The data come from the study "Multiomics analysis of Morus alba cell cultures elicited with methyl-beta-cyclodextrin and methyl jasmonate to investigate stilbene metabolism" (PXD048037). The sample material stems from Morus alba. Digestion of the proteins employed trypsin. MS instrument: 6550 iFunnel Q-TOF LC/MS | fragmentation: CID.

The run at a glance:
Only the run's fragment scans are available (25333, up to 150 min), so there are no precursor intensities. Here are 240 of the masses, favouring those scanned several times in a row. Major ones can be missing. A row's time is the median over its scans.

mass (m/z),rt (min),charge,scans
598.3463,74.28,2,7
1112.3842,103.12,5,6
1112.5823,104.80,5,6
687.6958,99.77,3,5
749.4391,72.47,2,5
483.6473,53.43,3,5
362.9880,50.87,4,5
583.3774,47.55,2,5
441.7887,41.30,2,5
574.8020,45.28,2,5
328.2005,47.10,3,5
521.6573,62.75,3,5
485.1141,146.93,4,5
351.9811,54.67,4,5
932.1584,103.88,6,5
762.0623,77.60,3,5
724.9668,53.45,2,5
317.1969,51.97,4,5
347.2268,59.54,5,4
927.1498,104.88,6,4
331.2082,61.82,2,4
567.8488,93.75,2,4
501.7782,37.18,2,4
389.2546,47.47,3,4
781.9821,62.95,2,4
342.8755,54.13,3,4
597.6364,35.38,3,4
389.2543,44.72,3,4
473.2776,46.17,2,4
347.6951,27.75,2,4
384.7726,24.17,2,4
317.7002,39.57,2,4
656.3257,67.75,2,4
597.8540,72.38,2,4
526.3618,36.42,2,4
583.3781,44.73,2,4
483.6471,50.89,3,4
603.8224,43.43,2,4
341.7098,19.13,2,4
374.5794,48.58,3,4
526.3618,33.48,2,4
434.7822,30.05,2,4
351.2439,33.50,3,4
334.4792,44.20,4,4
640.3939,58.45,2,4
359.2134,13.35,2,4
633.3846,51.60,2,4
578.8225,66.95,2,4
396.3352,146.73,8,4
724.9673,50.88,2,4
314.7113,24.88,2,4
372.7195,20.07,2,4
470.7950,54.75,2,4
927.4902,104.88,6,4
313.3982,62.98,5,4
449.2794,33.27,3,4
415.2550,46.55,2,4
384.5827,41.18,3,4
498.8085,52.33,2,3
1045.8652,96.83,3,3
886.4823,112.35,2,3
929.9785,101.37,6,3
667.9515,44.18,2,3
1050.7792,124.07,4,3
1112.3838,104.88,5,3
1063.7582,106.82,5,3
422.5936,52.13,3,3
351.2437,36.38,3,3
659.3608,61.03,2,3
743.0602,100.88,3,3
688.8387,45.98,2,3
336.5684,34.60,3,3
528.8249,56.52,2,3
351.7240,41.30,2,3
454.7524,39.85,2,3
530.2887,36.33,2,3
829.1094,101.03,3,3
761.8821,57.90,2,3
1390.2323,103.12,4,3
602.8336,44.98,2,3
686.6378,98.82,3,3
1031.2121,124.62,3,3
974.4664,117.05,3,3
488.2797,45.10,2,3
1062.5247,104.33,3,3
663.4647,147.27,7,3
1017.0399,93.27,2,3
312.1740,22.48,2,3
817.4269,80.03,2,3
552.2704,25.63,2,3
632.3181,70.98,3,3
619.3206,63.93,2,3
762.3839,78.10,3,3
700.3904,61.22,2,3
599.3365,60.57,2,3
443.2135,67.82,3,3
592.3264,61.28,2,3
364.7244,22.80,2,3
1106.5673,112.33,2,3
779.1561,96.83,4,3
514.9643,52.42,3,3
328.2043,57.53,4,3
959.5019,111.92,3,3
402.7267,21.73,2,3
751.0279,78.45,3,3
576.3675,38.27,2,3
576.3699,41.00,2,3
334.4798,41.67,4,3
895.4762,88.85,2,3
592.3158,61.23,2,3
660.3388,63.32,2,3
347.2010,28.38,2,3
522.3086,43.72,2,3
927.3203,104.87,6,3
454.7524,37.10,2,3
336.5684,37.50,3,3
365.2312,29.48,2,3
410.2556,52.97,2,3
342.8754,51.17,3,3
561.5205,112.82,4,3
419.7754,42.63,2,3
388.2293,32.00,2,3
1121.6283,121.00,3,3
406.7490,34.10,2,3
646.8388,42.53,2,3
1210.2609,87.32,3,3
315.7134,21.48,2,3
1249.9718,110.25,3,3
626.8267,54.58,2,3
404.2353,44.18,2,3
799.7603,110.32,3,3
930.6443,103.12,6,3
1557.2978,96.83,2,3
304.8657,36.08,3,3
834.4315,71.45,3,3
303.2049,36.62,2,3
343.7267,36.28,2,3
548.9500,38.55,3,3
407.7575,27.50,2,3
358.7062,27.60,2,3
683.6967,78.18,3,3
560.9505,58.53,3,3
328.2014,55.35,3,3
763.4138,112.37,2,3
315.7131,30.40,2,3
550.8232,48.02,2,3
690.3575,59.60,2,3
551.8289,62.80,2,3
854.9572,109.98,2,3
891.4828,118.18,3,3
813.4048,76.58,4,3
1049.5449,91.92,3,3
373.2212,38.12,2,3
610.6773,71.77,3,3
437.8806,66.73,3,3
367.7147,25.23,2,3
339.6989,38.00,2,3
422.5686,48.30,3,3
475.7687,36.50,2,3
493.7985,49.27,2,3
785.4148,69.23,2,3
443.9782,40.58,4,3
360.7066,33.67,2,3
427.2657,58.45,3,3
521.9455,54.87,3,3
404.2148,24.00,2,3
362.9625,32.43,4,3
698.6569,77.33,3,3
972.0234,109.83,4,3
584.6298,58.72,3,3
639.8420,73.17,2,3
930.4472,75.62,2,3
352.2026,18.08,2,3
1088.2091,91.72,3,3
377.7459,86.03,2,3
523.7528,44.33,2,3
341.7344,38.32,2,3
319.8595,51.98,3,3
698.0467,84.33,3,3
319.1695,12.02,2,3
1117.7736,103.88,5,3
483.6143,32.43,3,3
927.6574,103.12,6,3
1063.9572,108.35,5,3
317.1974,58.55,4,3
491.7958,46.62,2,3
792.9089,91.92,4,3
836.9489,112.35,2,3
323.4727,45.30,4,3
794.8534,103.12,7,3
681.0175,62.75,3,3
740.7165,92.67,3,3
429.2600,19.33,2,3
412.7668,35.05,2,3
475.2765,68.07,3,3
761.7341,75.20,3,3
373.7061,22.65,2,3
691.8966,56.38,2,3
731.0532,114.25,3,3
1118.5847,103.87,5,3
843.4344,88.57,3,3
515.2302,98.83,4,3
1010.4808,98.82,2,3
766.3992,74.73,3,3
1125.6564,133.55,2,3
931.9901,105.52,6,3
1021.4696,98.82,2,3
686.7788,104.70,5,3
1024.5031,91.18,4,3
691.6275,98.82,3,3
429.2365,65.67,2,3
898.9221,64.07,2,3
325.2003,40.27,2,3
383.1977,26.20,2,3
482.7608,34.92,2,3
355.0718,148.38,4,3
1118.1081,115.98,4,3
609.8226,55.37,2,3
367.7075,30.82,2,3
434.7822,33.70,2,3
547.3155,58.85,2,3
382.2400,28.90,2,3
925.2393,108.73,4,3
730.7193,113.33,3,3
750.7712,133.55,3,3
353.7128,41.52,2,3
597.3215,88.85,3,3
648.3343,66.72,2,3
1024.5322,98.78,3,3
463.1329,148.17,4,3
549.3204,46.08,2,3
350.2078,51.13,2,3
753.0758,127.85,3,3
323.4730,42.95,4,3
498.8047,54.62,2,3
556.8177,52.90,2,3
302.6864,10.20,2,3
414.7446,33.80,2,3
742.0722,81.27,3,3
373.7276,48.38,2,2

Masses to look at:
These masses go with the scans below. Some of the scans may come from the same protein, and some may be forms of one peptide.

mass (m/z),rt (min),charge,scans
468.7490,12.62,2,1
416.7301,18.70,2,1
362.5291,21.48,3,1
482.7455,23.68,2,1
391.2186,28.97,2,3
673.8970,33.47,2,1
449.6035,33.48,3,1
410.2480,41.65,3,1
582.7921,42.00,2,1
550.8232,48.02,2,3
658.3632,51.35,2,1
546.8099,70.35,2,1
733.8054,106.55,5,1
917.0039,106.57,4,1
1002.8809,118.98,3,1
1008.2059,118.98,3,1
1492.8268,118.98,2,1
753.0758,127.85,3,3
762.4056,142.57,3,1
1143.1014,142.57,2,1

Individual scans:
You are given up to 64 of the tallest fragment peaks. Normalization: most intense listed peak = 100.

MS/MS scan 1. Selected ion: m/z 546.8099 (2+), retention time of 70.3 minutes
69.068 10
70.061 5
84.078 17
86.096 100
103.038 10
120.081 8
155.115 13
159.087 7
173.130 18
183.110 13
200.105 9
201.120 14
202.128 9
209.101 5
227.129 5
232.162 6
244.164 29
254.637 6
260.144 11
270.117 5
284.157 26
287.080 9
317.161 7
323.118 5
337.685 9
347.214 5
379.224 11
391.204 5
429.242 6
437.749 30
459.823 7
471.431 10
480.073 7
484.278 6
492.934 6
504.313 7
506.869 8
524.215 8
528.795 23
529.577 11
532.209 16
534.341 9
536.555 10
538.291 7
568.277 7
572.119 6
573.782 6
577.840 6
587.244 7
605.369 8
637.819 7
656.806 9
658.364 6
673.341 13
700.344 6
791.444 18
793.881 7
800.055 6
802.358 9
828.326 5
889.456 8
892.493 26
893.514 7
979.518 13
Labelled peaks:
244.16	y2
504.31	y4
605.37	y5
791.44	y6
892.49	y7
979.52	y8
201.12	b2
437.75	y7-H2O 2+
183.11	b2-H2O
284.16	b3-H2O
173.13	a2
538.29	precursor-NH3 2+
86.10	Imm-L/I
120.08	Imm-F
Candidates:
1. ISTWTFLPK: 99%

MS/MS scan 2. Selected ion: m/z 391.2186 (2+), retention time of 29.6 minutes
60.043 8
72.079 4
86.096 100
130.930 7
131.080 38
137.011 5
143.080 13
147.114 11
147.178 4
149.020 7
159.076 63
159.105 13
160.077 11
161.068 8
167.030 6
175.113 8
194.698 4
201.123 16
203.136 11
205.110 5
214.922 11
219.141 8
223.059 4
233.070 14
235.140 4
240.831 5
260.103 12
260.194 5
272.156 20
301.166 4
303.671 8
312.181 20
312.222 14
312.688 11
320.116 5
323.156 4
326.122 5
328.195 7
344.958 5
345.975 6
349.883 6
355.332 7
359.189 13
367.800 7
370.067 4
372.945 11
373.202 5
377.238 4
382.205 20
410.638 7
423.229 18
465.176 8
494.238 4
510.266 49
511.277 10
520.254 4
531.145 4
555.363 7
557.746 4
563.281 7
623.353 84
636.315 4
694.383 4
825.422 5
Labelled peaks:
423.23	y3
510.27	y4
623.35	y5
312.18	y5 2+
694.38	y6
159.08	b2
272.16	b3
359.19	b4
303.67	y5-NH3 2+
60.04	a1
131.08	a2
382.21	precursor-H2O 2+
201.12	int LS
86.10	Imm-L/I
160.08	b2 iso1
Candidates:
1. SALSTFR: 60%

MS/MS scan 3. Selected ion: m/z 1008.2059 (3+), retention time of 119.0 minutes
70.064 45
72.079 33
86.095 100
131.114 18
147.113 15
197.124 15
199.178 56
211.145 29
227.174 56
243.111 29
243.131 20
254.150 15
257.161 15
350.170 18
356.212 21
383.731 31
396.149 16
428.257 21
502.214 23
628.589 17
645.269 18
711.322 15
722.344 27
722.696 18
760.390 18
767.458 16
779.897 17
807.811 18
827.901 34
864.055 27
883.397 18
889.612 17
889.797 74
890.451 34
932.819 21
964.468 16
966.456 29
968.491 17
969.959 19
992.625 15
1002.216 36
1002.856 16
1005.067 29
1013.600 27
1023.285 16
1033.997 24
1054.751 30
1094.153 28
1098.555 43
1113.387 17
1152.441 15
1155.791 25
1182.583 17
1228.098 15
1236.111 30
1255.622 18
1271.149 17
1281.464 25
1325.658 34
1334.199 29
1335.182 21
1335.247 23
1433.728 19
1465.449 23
Labelled peaks: none made
Candidates: not identified

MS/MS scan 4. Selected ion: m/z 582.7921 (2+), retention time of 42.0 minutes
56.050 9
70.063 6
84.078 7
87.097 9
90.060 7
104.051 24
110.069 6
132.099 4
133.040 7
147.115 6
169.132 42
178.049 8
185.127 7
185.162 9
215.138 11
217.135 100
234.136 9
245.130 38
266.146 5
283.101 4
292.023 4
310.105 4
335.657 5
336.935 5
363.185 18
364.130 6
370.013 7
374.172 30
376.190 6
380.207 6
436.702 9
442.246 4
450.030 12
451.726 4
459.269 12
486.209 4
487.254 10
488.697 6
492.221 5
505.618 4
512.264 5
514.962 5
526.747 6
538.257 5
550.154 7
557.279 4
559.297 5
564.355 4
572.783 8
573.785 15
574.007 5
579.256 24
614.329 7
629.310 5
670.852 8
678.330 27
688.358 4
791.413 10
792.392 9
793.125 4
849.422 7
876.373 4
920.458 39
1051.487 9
Labelled peaks:
147.12	y1
363.19	y3
492.22	y4
579.26	y5
678.33	y6
791.41	y7
920.46	y8
1051.49	y9
245.13	b2
374.17	b3
487.25	b4
451.73	y8-H2O 2+
217.14	a2
573.79	precursor-H2O 2+
104.05	Imm-M
Candidates:
1. LMELVSESEK: 99%

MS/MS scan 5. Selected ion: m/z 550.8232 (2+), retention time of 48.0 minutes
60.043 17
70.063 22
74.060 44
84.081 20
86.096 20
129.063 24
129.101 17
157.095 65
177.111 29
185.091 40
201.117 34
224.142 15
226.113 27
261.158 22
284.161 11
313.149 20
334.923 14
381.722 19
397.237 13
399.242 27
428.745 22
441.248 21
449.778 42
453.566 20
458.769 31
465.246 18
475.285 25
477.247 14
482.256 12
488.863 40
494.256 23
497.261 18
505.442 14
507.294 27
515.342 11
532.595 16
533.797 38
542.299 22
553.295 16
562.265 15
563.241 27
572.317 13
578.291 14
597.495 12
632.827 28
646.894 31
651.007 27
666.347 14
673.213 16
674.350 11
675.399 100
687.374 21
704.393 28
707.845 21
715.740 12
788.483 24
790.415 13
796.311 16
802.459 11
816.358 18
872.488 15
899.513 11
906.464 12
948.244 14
Labelled peaks:
261.16	y2
475.29	y4
675.40	y6
788.48	y7
458.77	y8 2+
507.29	y9 2+
185.09	b2
313.15	b3
129.10	y1-H2O
899.51	y8-NH3
60.04	a1
157.10	a2
542.30	precursor-NH3 2+
70.06	Imm-P
74.06	Imm-T
84.08	Imm-K-NH3
86.10	Imm-L/I
Candidates:
1. SPQLSLTLNK: 99%

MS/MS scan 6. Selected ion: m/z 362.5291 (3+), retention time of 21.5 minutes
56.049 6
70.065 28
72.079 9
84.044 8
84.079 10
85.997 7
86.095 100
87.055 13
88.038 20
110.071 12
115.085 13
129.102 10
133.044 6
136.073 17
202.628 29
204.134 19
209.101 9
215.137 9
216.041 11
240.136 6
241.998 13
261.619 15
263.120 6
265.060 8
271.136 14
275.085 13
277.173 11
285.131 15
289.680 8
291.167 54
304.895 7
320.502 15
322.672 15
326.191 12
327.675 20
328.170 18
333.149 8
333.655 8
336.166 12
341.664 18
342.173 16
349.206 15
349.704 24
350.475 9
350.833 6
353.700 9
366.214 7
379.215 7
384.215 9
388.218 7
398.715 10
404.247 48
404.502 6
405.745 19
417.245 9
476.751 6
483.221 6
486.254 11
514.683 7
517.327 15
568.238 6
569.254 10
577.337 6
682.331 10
Labelled peaks:
204.13	y2
291.17	y3
404.25	y4
202.63	y4 2+
517.33	y5
569.25	b5
285.13	b5 2+
682.33	b6
341.66	b6 2+
129.10	y1-H2O
333.15	b6-NH3 2+
70.07	Imm-P
84.08	Imm-K-NH3
86.10	Imm-L/I
87.06	Imm-N
110.07	Imm-H
136.07	Imm-Y
Candidates:
1. YHNGPLLSGK: 80%

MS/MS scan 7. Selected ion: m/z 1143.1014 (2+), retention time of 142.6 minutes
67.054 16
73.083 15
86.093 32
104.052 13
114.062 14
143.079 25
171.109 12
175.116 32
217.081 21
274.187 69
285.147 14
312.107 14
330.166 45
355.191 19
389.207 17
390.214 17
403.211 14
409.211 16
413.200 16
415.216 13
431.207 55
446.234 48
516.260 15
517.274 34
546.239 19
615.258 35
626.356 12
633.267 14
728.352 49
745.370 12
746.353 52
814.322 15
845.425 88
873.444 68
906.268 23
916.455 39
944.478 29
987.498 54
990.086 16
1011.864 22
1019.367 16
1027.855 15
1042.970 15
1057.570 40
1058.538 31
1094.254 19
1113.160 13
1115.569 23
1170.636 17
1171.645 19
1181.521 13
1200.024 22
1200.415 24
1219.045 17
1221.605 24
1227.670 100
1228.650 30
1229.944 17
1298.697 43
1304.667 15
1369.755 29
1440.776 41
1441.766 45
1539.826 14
Labelled peaks:
175.12	y1
274.19	y2
389.21	y3
446.23	y4
517.27	y5
745.37	y7
873.44	y8
944.48	y9
1057.57	y10
1170.64	y11
1227.67	y12
1298.70	y13
1369.76	y14
1440.78	y15
1539.83	y16
217.08	b2
330.17	b3
431.21	b4
546.24	b5
633.27	b6
746.35	b7
845.43	b8
916.46	b9
987.50	b10
1058.54	b11
1115.57	b12
1228.65	b13
413.20	b4-H2O
615.26	b6-H2O
728.35	b7-H2O
415.22	int DSLV
1171.65	y11 iso1
Candidates:
1. [Formyl]-STLTDSLVAAAGIIAQEVAGDVR: 85%

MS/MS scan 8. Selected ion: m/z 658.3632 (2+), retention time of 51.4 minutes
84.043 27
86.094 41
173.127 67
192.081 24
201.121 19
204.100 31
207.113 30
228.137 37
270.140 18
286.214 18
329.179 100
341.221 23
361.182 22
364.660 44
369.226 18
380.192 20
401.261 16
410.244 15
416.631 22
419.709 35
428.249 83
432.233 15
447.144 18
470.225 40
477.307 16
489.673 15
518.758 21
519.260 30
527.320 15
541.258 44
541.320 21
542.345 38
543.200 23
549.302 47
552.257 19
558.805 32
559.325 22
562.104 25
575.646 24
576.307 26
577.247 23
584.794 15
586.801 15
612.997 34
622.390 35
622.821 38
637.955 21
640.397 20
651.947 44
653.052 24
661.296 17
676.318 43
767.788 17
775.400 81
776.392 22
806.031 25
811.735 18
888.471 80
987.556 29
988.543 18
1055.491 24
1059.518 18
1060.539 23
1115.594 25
Labelled peaks:
361.18	y3
577.25	y5
676.32	y6
775.40	y7
888.47	y8
987.56	y9
1115.59	y10
201.12	b2
329.18	b3
428.25	b4
541.32	b5
640.40	b6
549.30	y10-H2O 2+
410.24	b4-H2O
622.39	b6-H2O
173.13	a2
84.04	Imm-E-H2O
86.09	Imm-L/I
Candidates:
1. SIQVIVVTDGER: 99%

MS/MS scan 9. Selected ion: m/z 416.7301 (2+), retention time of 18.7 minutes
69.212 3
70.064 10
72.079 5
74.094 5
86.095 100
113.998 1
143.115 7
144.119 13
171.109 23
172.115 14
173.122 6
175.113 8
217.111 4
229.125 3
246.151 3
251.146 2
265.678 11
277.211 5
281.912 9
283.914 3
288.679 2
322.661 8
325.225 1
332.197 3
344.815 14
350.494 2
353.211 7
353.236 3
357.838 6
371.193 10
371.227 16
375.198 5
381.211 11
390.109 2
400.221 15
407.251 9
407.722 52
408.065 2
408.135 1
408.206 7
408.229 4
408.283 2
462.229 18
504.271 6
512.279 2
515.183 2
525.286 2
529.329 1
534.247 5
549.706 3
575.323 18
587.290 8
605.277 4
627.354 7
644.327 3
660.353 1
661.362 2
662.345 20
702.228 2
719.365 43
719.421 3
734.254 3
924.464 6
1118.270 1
Labelled peaks:
246.15	y2
375.20	y3
462.23	y4
662.35	y6
719.37	y7
171.11	b2
371.23	b4
229.13	y2-NH3
644.33	y6-H2O
143.12	a2
407.72	precursor-H2O 2+
86.10	Imm-L/I
Candidates:
1. IGSLSEAR: 99%

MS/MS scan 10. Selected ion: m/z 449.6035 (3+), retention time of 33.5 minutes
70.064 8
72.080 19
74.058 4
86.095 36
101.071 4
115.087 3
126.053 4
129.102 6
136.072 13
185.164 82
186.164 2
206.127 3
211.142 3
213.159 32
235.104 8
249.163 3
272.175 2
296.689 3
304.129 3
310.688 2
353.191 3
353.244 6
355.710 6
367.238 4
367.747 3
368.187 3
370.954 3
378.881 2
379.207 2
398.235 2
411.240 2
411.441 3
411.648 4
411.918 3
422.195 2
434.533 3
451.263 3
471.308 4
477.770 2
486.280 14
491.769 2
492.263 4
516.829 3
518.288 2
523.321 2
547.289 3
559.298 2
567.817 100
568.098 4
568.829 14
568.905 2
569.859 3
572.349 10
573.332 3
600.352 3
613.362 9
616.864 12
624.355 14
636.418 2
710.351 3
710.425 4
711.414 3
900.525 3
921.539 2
Labelled peaks:
272.18	y2
471.31	y4
572.35	y5
900.53	y8
486.28	y9 2+
567.82	y10 2+
378.88	y10 3+
624.36	y11 2+
213.16	b2
477.77	y9-NH3 2+
559.30	y10-NH3 2+
185.16	a2
70.06	Imm-P
72.08	Imm-V
86.10	Imm-L/I
101.07	Imm-Q
Candidates:
1. VIYASQLTAKPR: 45%
2. VIYASQITAKPR: 45%
The sequence fits with Ile and with Leu.

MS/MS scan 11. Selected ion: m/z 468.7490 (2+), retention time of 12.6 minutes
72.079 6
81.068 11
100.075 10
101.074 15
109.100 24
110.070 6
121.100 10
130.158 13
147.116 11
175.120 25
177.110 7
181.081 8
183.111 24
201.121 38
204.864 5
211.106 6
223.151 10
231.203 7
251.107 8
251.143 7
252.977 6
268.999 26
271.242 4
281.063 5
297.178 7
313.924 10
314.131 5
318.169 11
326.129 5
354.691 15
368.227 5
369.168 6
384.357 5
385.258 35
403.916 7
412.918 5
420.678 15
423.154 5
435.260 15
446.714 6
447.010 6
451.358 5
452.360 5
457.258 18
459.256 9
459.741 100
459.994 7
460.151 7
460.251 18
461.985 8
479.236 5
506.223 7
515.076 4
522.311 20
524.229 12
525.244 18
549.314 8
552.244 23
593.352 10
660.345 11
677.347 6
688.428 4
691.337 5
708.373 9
Labelled peaks:
175.12	y1
385.26	y3
522.31	y4
593.35	y5
297.18	y5 2+
708.37	y6
354.69	y6 2+
552.24	b5
368.23	y3-NH3
211.11	b2-H2O
326.13	b3-H2O
201.12	a2
459.74	precursor-H2O 2+
72.08	Imm-V
110.07	Imm-H
Candidates:
1. EVDAHPIR: 98%

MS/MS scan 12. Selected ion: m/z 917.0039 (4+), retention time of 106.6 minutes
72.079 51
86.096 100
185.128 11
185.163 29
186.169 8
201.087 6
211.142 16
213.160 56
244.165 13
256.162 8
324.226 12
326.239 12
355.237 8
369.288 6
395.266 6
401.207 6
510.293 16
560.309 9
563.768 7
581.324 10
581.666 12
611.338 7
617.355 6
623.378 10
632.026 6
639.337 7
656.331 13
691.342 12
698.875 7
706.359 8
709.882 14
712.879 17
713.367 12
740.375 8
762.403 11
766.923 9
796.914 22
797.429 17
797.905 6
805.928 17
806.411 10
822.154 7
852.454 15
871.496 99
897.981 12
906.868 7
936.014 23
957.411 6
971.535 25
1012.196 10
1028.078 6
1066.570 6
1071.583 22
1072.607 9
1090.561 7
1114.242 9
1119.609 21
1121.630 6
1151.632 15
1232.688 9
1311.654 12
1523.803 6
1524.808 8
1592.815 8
Labelled peaks:
244.17	y2
852.45	y7
1119.61	y10
560.31	y10 2+
1232.69	y11
709.88	y13 2+
871.50	y16 2+
581.32	y16 3+
936.01	y17 2+
971.54	y18 2+
1028.08	y19 2+
1071.58	y20 2+
1012.20	y28 3+
1066.57	y29 3+
1151.63	y32 3+
213.16	b2
326.24	b3
1311.65	b12
656.33	b12 2+
712.88	b13 2+
1523.80	b14
762.40	b14 2+
805.93	b15 2+
897.98	b17 2+
1592.82	b15-H2O
796.91	b15-H2O 2+
185.16	a2
185.13	int LA
201.09	int AE
211.14	int PL
324.23	int PLL
395.27	int PLLA
510.29	int PLLAD
623.38	int PLLADL
72.08	Imm-V
86.10	Imm-L/I
1524.81	b14 iso1
Candidates:
1. IVLAAYGVEHEELVSIAEPLLADLPAVPRPEEPK: 90%

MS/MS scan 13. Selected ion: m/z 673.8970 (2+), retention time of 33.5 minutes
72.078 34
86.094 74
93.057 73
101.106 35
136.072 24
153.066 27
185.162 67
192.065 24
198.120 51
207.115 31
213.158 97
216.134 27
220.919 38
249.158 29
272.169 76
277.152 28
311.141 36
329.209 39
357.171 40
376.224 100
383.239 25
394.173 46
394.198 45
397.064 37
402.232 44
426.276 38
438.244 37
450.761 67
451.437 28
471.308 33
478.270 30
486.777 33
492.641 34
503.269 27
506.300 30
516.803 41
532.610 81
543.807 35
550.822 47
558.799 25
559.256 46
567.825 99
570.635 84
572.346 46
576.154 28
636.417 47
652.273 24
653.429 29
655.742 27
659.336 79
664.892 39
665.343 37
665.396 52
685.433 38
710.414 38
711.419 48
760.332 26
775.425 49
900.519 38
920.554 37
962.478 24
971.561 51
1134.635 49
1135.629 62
Labelled peaks:
272.17	y2
471.31	y4
572.35	y5
685.43	y6
900.52	y8
450.76	y8 2+
971.56	y9
1134.64	y10
567.83	y10 2+
213.16	b2
376.22	b3
775.43	b7
383.24	y3-NH3
558.80	y10-H2O 2+
185.16	a2
664.89	precursor-H2O 2+
72.08	Imm-V
86.09	Imm-L/I
101.11	Imm-K
136.07	Imm-Y
665.40	precursor-H2O 2+ iso1
1135.63	y10 iso1
Candidates:
1. VIYASQLTAKPR: 50%
2. VIYASQITAKPR: 50%
The sequence fits with Ile and with Leu.

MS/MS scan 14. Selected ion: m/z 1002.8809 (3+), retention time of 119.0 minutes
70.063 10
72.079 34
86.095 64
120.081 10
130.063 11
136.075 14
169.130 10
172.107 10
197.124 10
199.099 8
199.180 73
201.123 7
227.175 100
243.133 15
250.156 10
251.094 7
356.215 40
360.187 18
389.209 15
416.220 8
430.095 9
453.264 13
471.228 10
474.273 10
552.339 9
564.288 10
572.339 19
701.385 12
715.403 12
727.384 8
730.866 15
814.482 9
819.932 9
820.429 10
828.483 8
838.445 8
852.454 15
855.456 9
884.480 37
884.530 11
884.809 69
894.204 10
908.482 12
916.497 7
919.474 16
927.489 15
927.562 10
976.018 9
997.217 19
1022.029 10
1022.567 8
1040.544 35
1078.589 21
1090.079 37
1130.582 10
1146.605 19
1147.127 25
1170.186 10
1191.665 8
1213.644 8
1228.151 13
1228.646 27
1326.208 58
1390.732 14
Labelled peaks: none made
Candidates: none found

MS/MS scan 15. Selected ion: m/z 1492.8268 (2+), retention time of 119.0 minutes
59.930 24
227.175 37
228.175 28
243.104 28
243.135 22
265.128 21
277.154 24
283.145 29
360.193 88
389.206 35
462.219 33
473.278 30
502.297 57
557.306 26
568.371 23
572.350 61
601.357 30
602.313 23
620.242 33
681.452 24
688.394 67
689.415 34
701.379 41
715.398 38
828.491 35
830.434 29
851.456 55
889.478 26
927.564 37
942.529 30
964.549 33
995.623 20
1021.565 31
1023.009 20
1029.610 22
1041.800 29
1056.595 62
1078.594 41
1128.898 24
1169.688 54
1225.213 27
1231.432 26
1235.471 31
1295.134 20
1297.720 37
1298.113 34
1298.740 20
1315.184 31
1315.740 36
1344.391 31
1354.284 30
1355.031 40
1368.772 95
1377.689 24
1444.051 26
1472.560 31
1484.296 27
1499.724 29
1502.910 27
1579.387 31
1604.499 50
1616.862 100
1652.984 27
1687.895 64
Labelled peaks:
502.30	y4
601.36	y5
688.39	y6
851.46	y7
964.55	y8
1021.57	y9
1078.59	y10
1616.86	y15
1687.90	y16
227.18	b2
715.40	b6
828.49	b7
927.56	b8
1056.60	b9
1169.69	b10
1297.72	b11
1368.77	b12
1484.30	precursor-NH3 2+
360.19	int PVY
473.28	int PVYL
Candidates:
1. LLEPVYLVEIQAPEQALGGIYSVLNQK: 99%

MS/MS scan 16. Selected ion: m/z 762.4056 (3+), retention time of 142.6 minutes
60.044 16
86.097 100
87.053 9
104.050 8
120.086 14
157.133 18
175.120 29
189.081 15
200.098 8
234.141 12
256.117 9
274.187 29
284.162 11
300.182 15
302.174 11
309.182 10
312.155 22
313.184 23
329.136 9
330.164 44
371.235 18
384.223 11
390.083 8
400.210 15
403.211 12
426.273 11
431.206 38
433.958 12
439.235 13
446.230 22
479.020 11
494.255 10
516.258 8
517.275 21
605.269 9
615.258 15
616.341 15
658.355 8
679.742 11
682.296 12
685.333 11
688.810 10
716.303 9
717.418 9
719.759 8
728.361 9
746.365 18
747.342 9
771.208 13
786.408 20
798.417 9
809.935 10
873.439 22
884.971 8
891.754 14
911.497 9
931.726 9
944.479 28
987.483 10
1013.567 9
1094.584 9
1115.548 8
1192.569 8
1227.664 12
Same neutral mass as scan 7, at another charge and at about the same time. Shared peaks include scan 7's b12, y1, y2, y4, y5, y8, y9 and y12.
Labelled peaks:
175.12	y1
274.19	y2
446.23	y4
517.28	y5
616.34	y6
873.44	y8
944.48	y9
1227.66	y12
330.16	b3
431.21	b4
746.37	b7
987.48	b10
1115.55	b12
728.36	y7-NH3
312.16	b3-H2O
615.26	b6-H2O
302.17	a3
313.18	int IAQ
426.27	int IIAQ
60.04	Imm-S
86.10	Imm-L/I
Candidates:
1. [Formyl]-STLTDSLVAAAGIIAQEVAGDVR: 65%
2. STLTDS[Formyl]LVAAAGIIAQEVAGDVR: 10%
3. S[Formyl]TLTDSLVAAAGIIAQEVAGDVR: 5%
The site of the modification is ambiguous.

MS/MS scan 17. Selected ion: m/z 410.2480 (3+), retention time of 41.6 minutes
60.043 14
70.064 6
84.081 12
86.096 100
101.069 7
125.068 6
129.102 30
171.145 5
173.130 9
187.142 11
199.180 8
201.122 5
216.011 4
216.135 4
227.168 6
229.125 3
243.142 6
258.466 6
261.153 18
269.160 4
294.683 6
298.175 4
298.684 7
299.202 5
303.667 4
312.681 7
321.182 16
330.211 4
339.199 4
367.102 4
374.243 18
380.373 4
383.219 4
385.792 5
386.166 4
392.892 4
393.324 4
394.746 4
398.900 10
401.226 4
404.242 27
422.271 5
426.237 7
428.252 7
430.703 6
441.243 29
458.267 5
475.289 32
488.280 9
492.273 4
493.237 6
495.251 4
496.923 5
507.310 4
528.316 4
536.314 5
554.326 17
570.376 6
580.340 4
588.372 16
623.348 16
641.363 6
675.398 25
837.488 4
Relative to scan 5, the neutral mass is about 128.09 Da heavier. Shared peaks include scan 5's y2, y4 and y6. Shifted by that mass: scan 5's b3 to 441.24 (b4 here).
Labelled peaks:
261.15	y2
374.24	y3
475.29	y4
588.37	y5
675.40	y6
394.75	y7 2+
507.31	y9 2+
216.14	b2
441.24	b4
554.33	b5
641.36	b6
321.18	b6 2+
428.25	b8 2+
129.10	y1-H2O
458.27	y4-NH3
536.31	b5-H2O
269.16	b5-NH3 2+
623.35	b6-H2O
837.49	b8-H2O
404.24	precursor-H2O 3+
173.13	int LS-CO
201.12	int LS
426.24	int SPQL
70.06	Imm-P
84.08	Imm-K-NH3
86.10	Imm-L/I
Candidates:
1. KSPQLSLTLNK: 99%

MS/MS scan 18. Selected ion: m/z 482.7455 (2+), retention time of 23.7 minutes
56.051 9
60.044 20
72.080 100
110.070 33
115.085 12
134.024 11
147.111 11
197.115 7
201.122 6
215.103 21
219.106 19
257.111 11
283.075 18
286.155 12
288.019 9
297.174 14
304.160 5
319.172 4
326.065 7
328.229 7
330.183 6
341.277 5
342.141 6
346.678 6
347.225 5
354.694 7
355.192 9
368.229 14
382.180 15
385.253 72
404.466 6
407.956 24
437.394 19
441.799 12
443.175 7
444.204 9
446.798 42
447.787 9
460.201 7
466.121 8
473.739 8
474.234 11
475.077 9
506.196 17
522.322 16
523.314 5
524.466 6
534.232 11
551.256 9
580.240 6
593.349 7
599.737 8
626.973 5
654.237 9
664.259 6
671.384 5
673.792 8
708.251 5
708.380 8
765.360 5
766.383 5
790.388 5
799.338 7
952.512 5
Against scan 11, this peptide measures about 27.99 Da heavier. The peaks in common include that scan's y3, y4, y5, y5 2+, y6 and y6 2+. Shifted by that mass: that scan's b5 to 580.24.
Labelled peaks:
385.25	y3
522.32	y4
593.35	y5
297.17	y5 2+
708.38	y6
354.69	y6 2+
257.11	b2
443.18	b4
580.24	b5
790.39	b7
368.23	y3-NH3
473.74	precursor-H2O 2+
474.23	precursor-NH3 2+
72.08	Imm-V
110.07	Imm-H
Candidates:
1. [Formyl]-EVDAHPIR: 85%

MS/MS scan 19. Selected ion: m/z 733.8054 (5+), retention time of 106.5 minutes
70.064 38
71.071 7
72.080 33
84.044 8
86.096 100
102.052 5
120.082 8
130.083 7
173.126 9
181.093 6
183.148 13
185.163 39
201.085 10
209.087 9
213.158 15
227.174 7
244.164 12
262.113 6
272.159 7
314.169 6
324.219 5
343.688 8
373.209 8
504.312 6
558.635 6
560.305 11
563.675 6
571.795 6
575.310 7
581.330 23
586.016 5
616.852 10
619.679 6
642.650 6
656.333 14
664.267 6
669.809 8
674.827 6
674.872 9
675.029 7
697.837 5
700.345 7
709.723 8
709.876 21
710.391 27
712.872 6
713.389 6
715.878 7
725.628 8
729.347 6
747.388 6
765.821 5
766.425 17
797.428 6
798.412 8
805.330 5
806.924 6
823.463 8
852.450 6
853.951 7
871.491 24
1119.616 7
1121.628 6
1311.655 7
The same neutral mass as scan 12, in a different charge state and at about the same time. Shared peaks include scan 12's b13 2+, y2, y7, y10, y10 2+, y13 2+, y16 2+ and y16 3+.
Labelled peaks:
244.16	y2
373.21	y3
852.45	y7
1119.62	y10
560.31	y10 2+
616.85	y11 2+
709.88	y13 2+
766.43	y14 2+
871.49	y16 2+
581.33	y16 3+
213.16	b2
1311.66	b12
656.33	b12 2+
712.87	b13 2+
185.16	a2
201.09	int AE
227.17	int LL
272.16	int SIA
314.17	int IAE
70.06	Imm-P
72.08	Imm-V
84.04	Imm-E-H2O
86.10	Imm-L/I
Candidates:
1. IVLAAYGVEHEELVSIAEPLLADLPAVPRPEEPK: 90%

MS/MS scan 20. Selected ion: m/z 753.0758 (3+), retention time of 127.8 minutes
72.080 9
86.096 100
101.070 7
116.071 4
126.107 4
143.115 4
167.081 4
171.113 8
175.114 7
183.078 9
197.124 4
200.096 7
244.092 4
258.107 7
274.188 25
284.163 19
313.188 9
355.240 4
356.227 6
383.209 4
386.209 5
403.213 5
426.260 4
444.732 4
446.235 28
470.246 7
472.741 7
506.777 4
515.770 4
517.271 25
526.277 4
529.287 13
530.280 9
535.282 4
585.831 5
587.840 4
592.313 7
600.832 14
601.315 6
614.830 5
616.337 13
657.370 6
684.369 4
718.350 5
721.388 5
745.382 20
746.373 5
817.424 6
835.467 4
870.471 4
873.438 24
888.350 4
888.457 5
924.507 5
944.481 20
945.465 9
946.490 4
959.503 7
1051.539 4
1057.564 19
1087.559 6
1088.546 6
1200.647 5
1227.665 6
Compared with scan 7, the neutral mass is about 27.98 Da lighter. Recurring here: that scan's y2, y4, y5, y7, y8, y9, y10 and y12. Moved by the same mass: that scan's b8 to 817.42, b9 to 888.46, b10 to 959.50, b13 to 1200.65.
Labelled peaks:
274.19	y2
446.24	y4
517.27	y5
616.34	y6
745.38	y7
873.44	y8
944.48	y9
472.74	y9 2+
1057.56	y10
529.29	y10 2+
585.83	y11 2+
1227.67	y12
870.47	y18 2+
403.21	b4
718.35	b7
817.42	b8
888.46	b9
959.50	b10
1087.56	b12
1200.65	b13
284.16	b3-H2O
171.11	int VA
244.09	int AGD
258.11	int QE
313.19	int IAQ
72.08	Imm-V
86.10	Imm-L/I
101.07	Imm-Q
Candidates:
1. STLTDSLVAAAGIIAQEVAGDVR: 99%

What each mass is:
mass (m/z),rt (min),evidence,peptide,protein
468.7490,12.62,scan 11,EVDAHPIR,Elongation factor 2 (W9R0F3)
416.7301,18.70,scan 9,IGSLSEAR,Peroxisomal fatty acid beta-oxidation multifunctional protein AIM1 (W9RPA6)
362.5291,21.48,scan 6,YHNGPLLSGK (uncertain),"Protein EXORDIUM (W9R7W8), if the peptide is right"
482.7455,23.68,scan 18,[Formyl]-EVDAHPIR,Elongation factor 2 (W9R0F3)
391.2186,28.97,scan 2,SALSTFR (uncertain),"Uncharacterized protein (W9QQG0), if the peptide is right"
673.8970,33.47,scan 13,VIYASQLTAKPR (I or L uncertain),Elongation factor 2 (W9R0F3)
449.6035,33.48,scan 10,VIYASQLTAKPR (I or L uncertain),Elongation factor 2 (W9R0F3)
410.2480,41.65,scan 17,KSPQLSLTLNK,Protein EXORDIUM (W9R7W8)
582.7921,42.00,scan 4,LMELVSESEK,Uncharacterized protein (W9QQG0)
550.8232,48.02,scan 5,SPQLSLTLNK,Protein EXORDIUM (W9R7W8)
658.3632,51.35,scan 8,SIQVIVVTDGER,Malic enzyme (W9S793)
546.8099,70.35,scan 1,ISTWTFLPK,procollagen-proline 4-dioxygenase (W9SGN4)
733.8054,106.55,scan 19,IVLAAYGVEHEELVSIAEPLLADLPAVPRPEEPK,Complex III subunit II (W9QJ01)
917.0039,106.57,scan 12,IVLAAYGVEHEELVSIAEPLLADLPAVPRPEEPK,Complex III subunit II (W9QJ01)
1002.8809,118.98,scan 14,no label,-
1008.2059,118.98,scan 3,no label,-
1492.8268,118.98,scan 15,LLEPVYLVEIQAPEQALGGIYSVLNQK,Elongation factor 2 (W9R0F3)
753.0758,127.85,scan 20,STLTDSLVAAAGIIAQEVAGDVR,Elongation factor 2 (W9R0F3)
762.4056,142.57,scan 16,[Formyl]-STLTDSLVAAAGIIAQEVAGDVR (uncertain),"Elongation factor 2 (W9R0F3), if the peptide is right"
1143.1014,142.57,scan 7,[Formyl]-STLTDSLVAAAGIIAQEVAGDVR,Elongation factor 2 (W9R0F3)

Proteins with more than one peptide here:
- Scans 5 and 17: 2 peptides of Protein EXORDIUM (L484_012731, W9R7W8, Morus notabilis). These scans cover residues 103-113 of its 316 residues. Scan 6 may belong here too.
- Scans 7, 10, 11, 13, 15, 18 and 20: 4 peptides of Elongation factor 2 (L484_016271, W9R0F3, Morus notabilis). These scans cover residues 71-93, 510-517 and 751-789 of its 881 residues. Scan 16 may belong here too.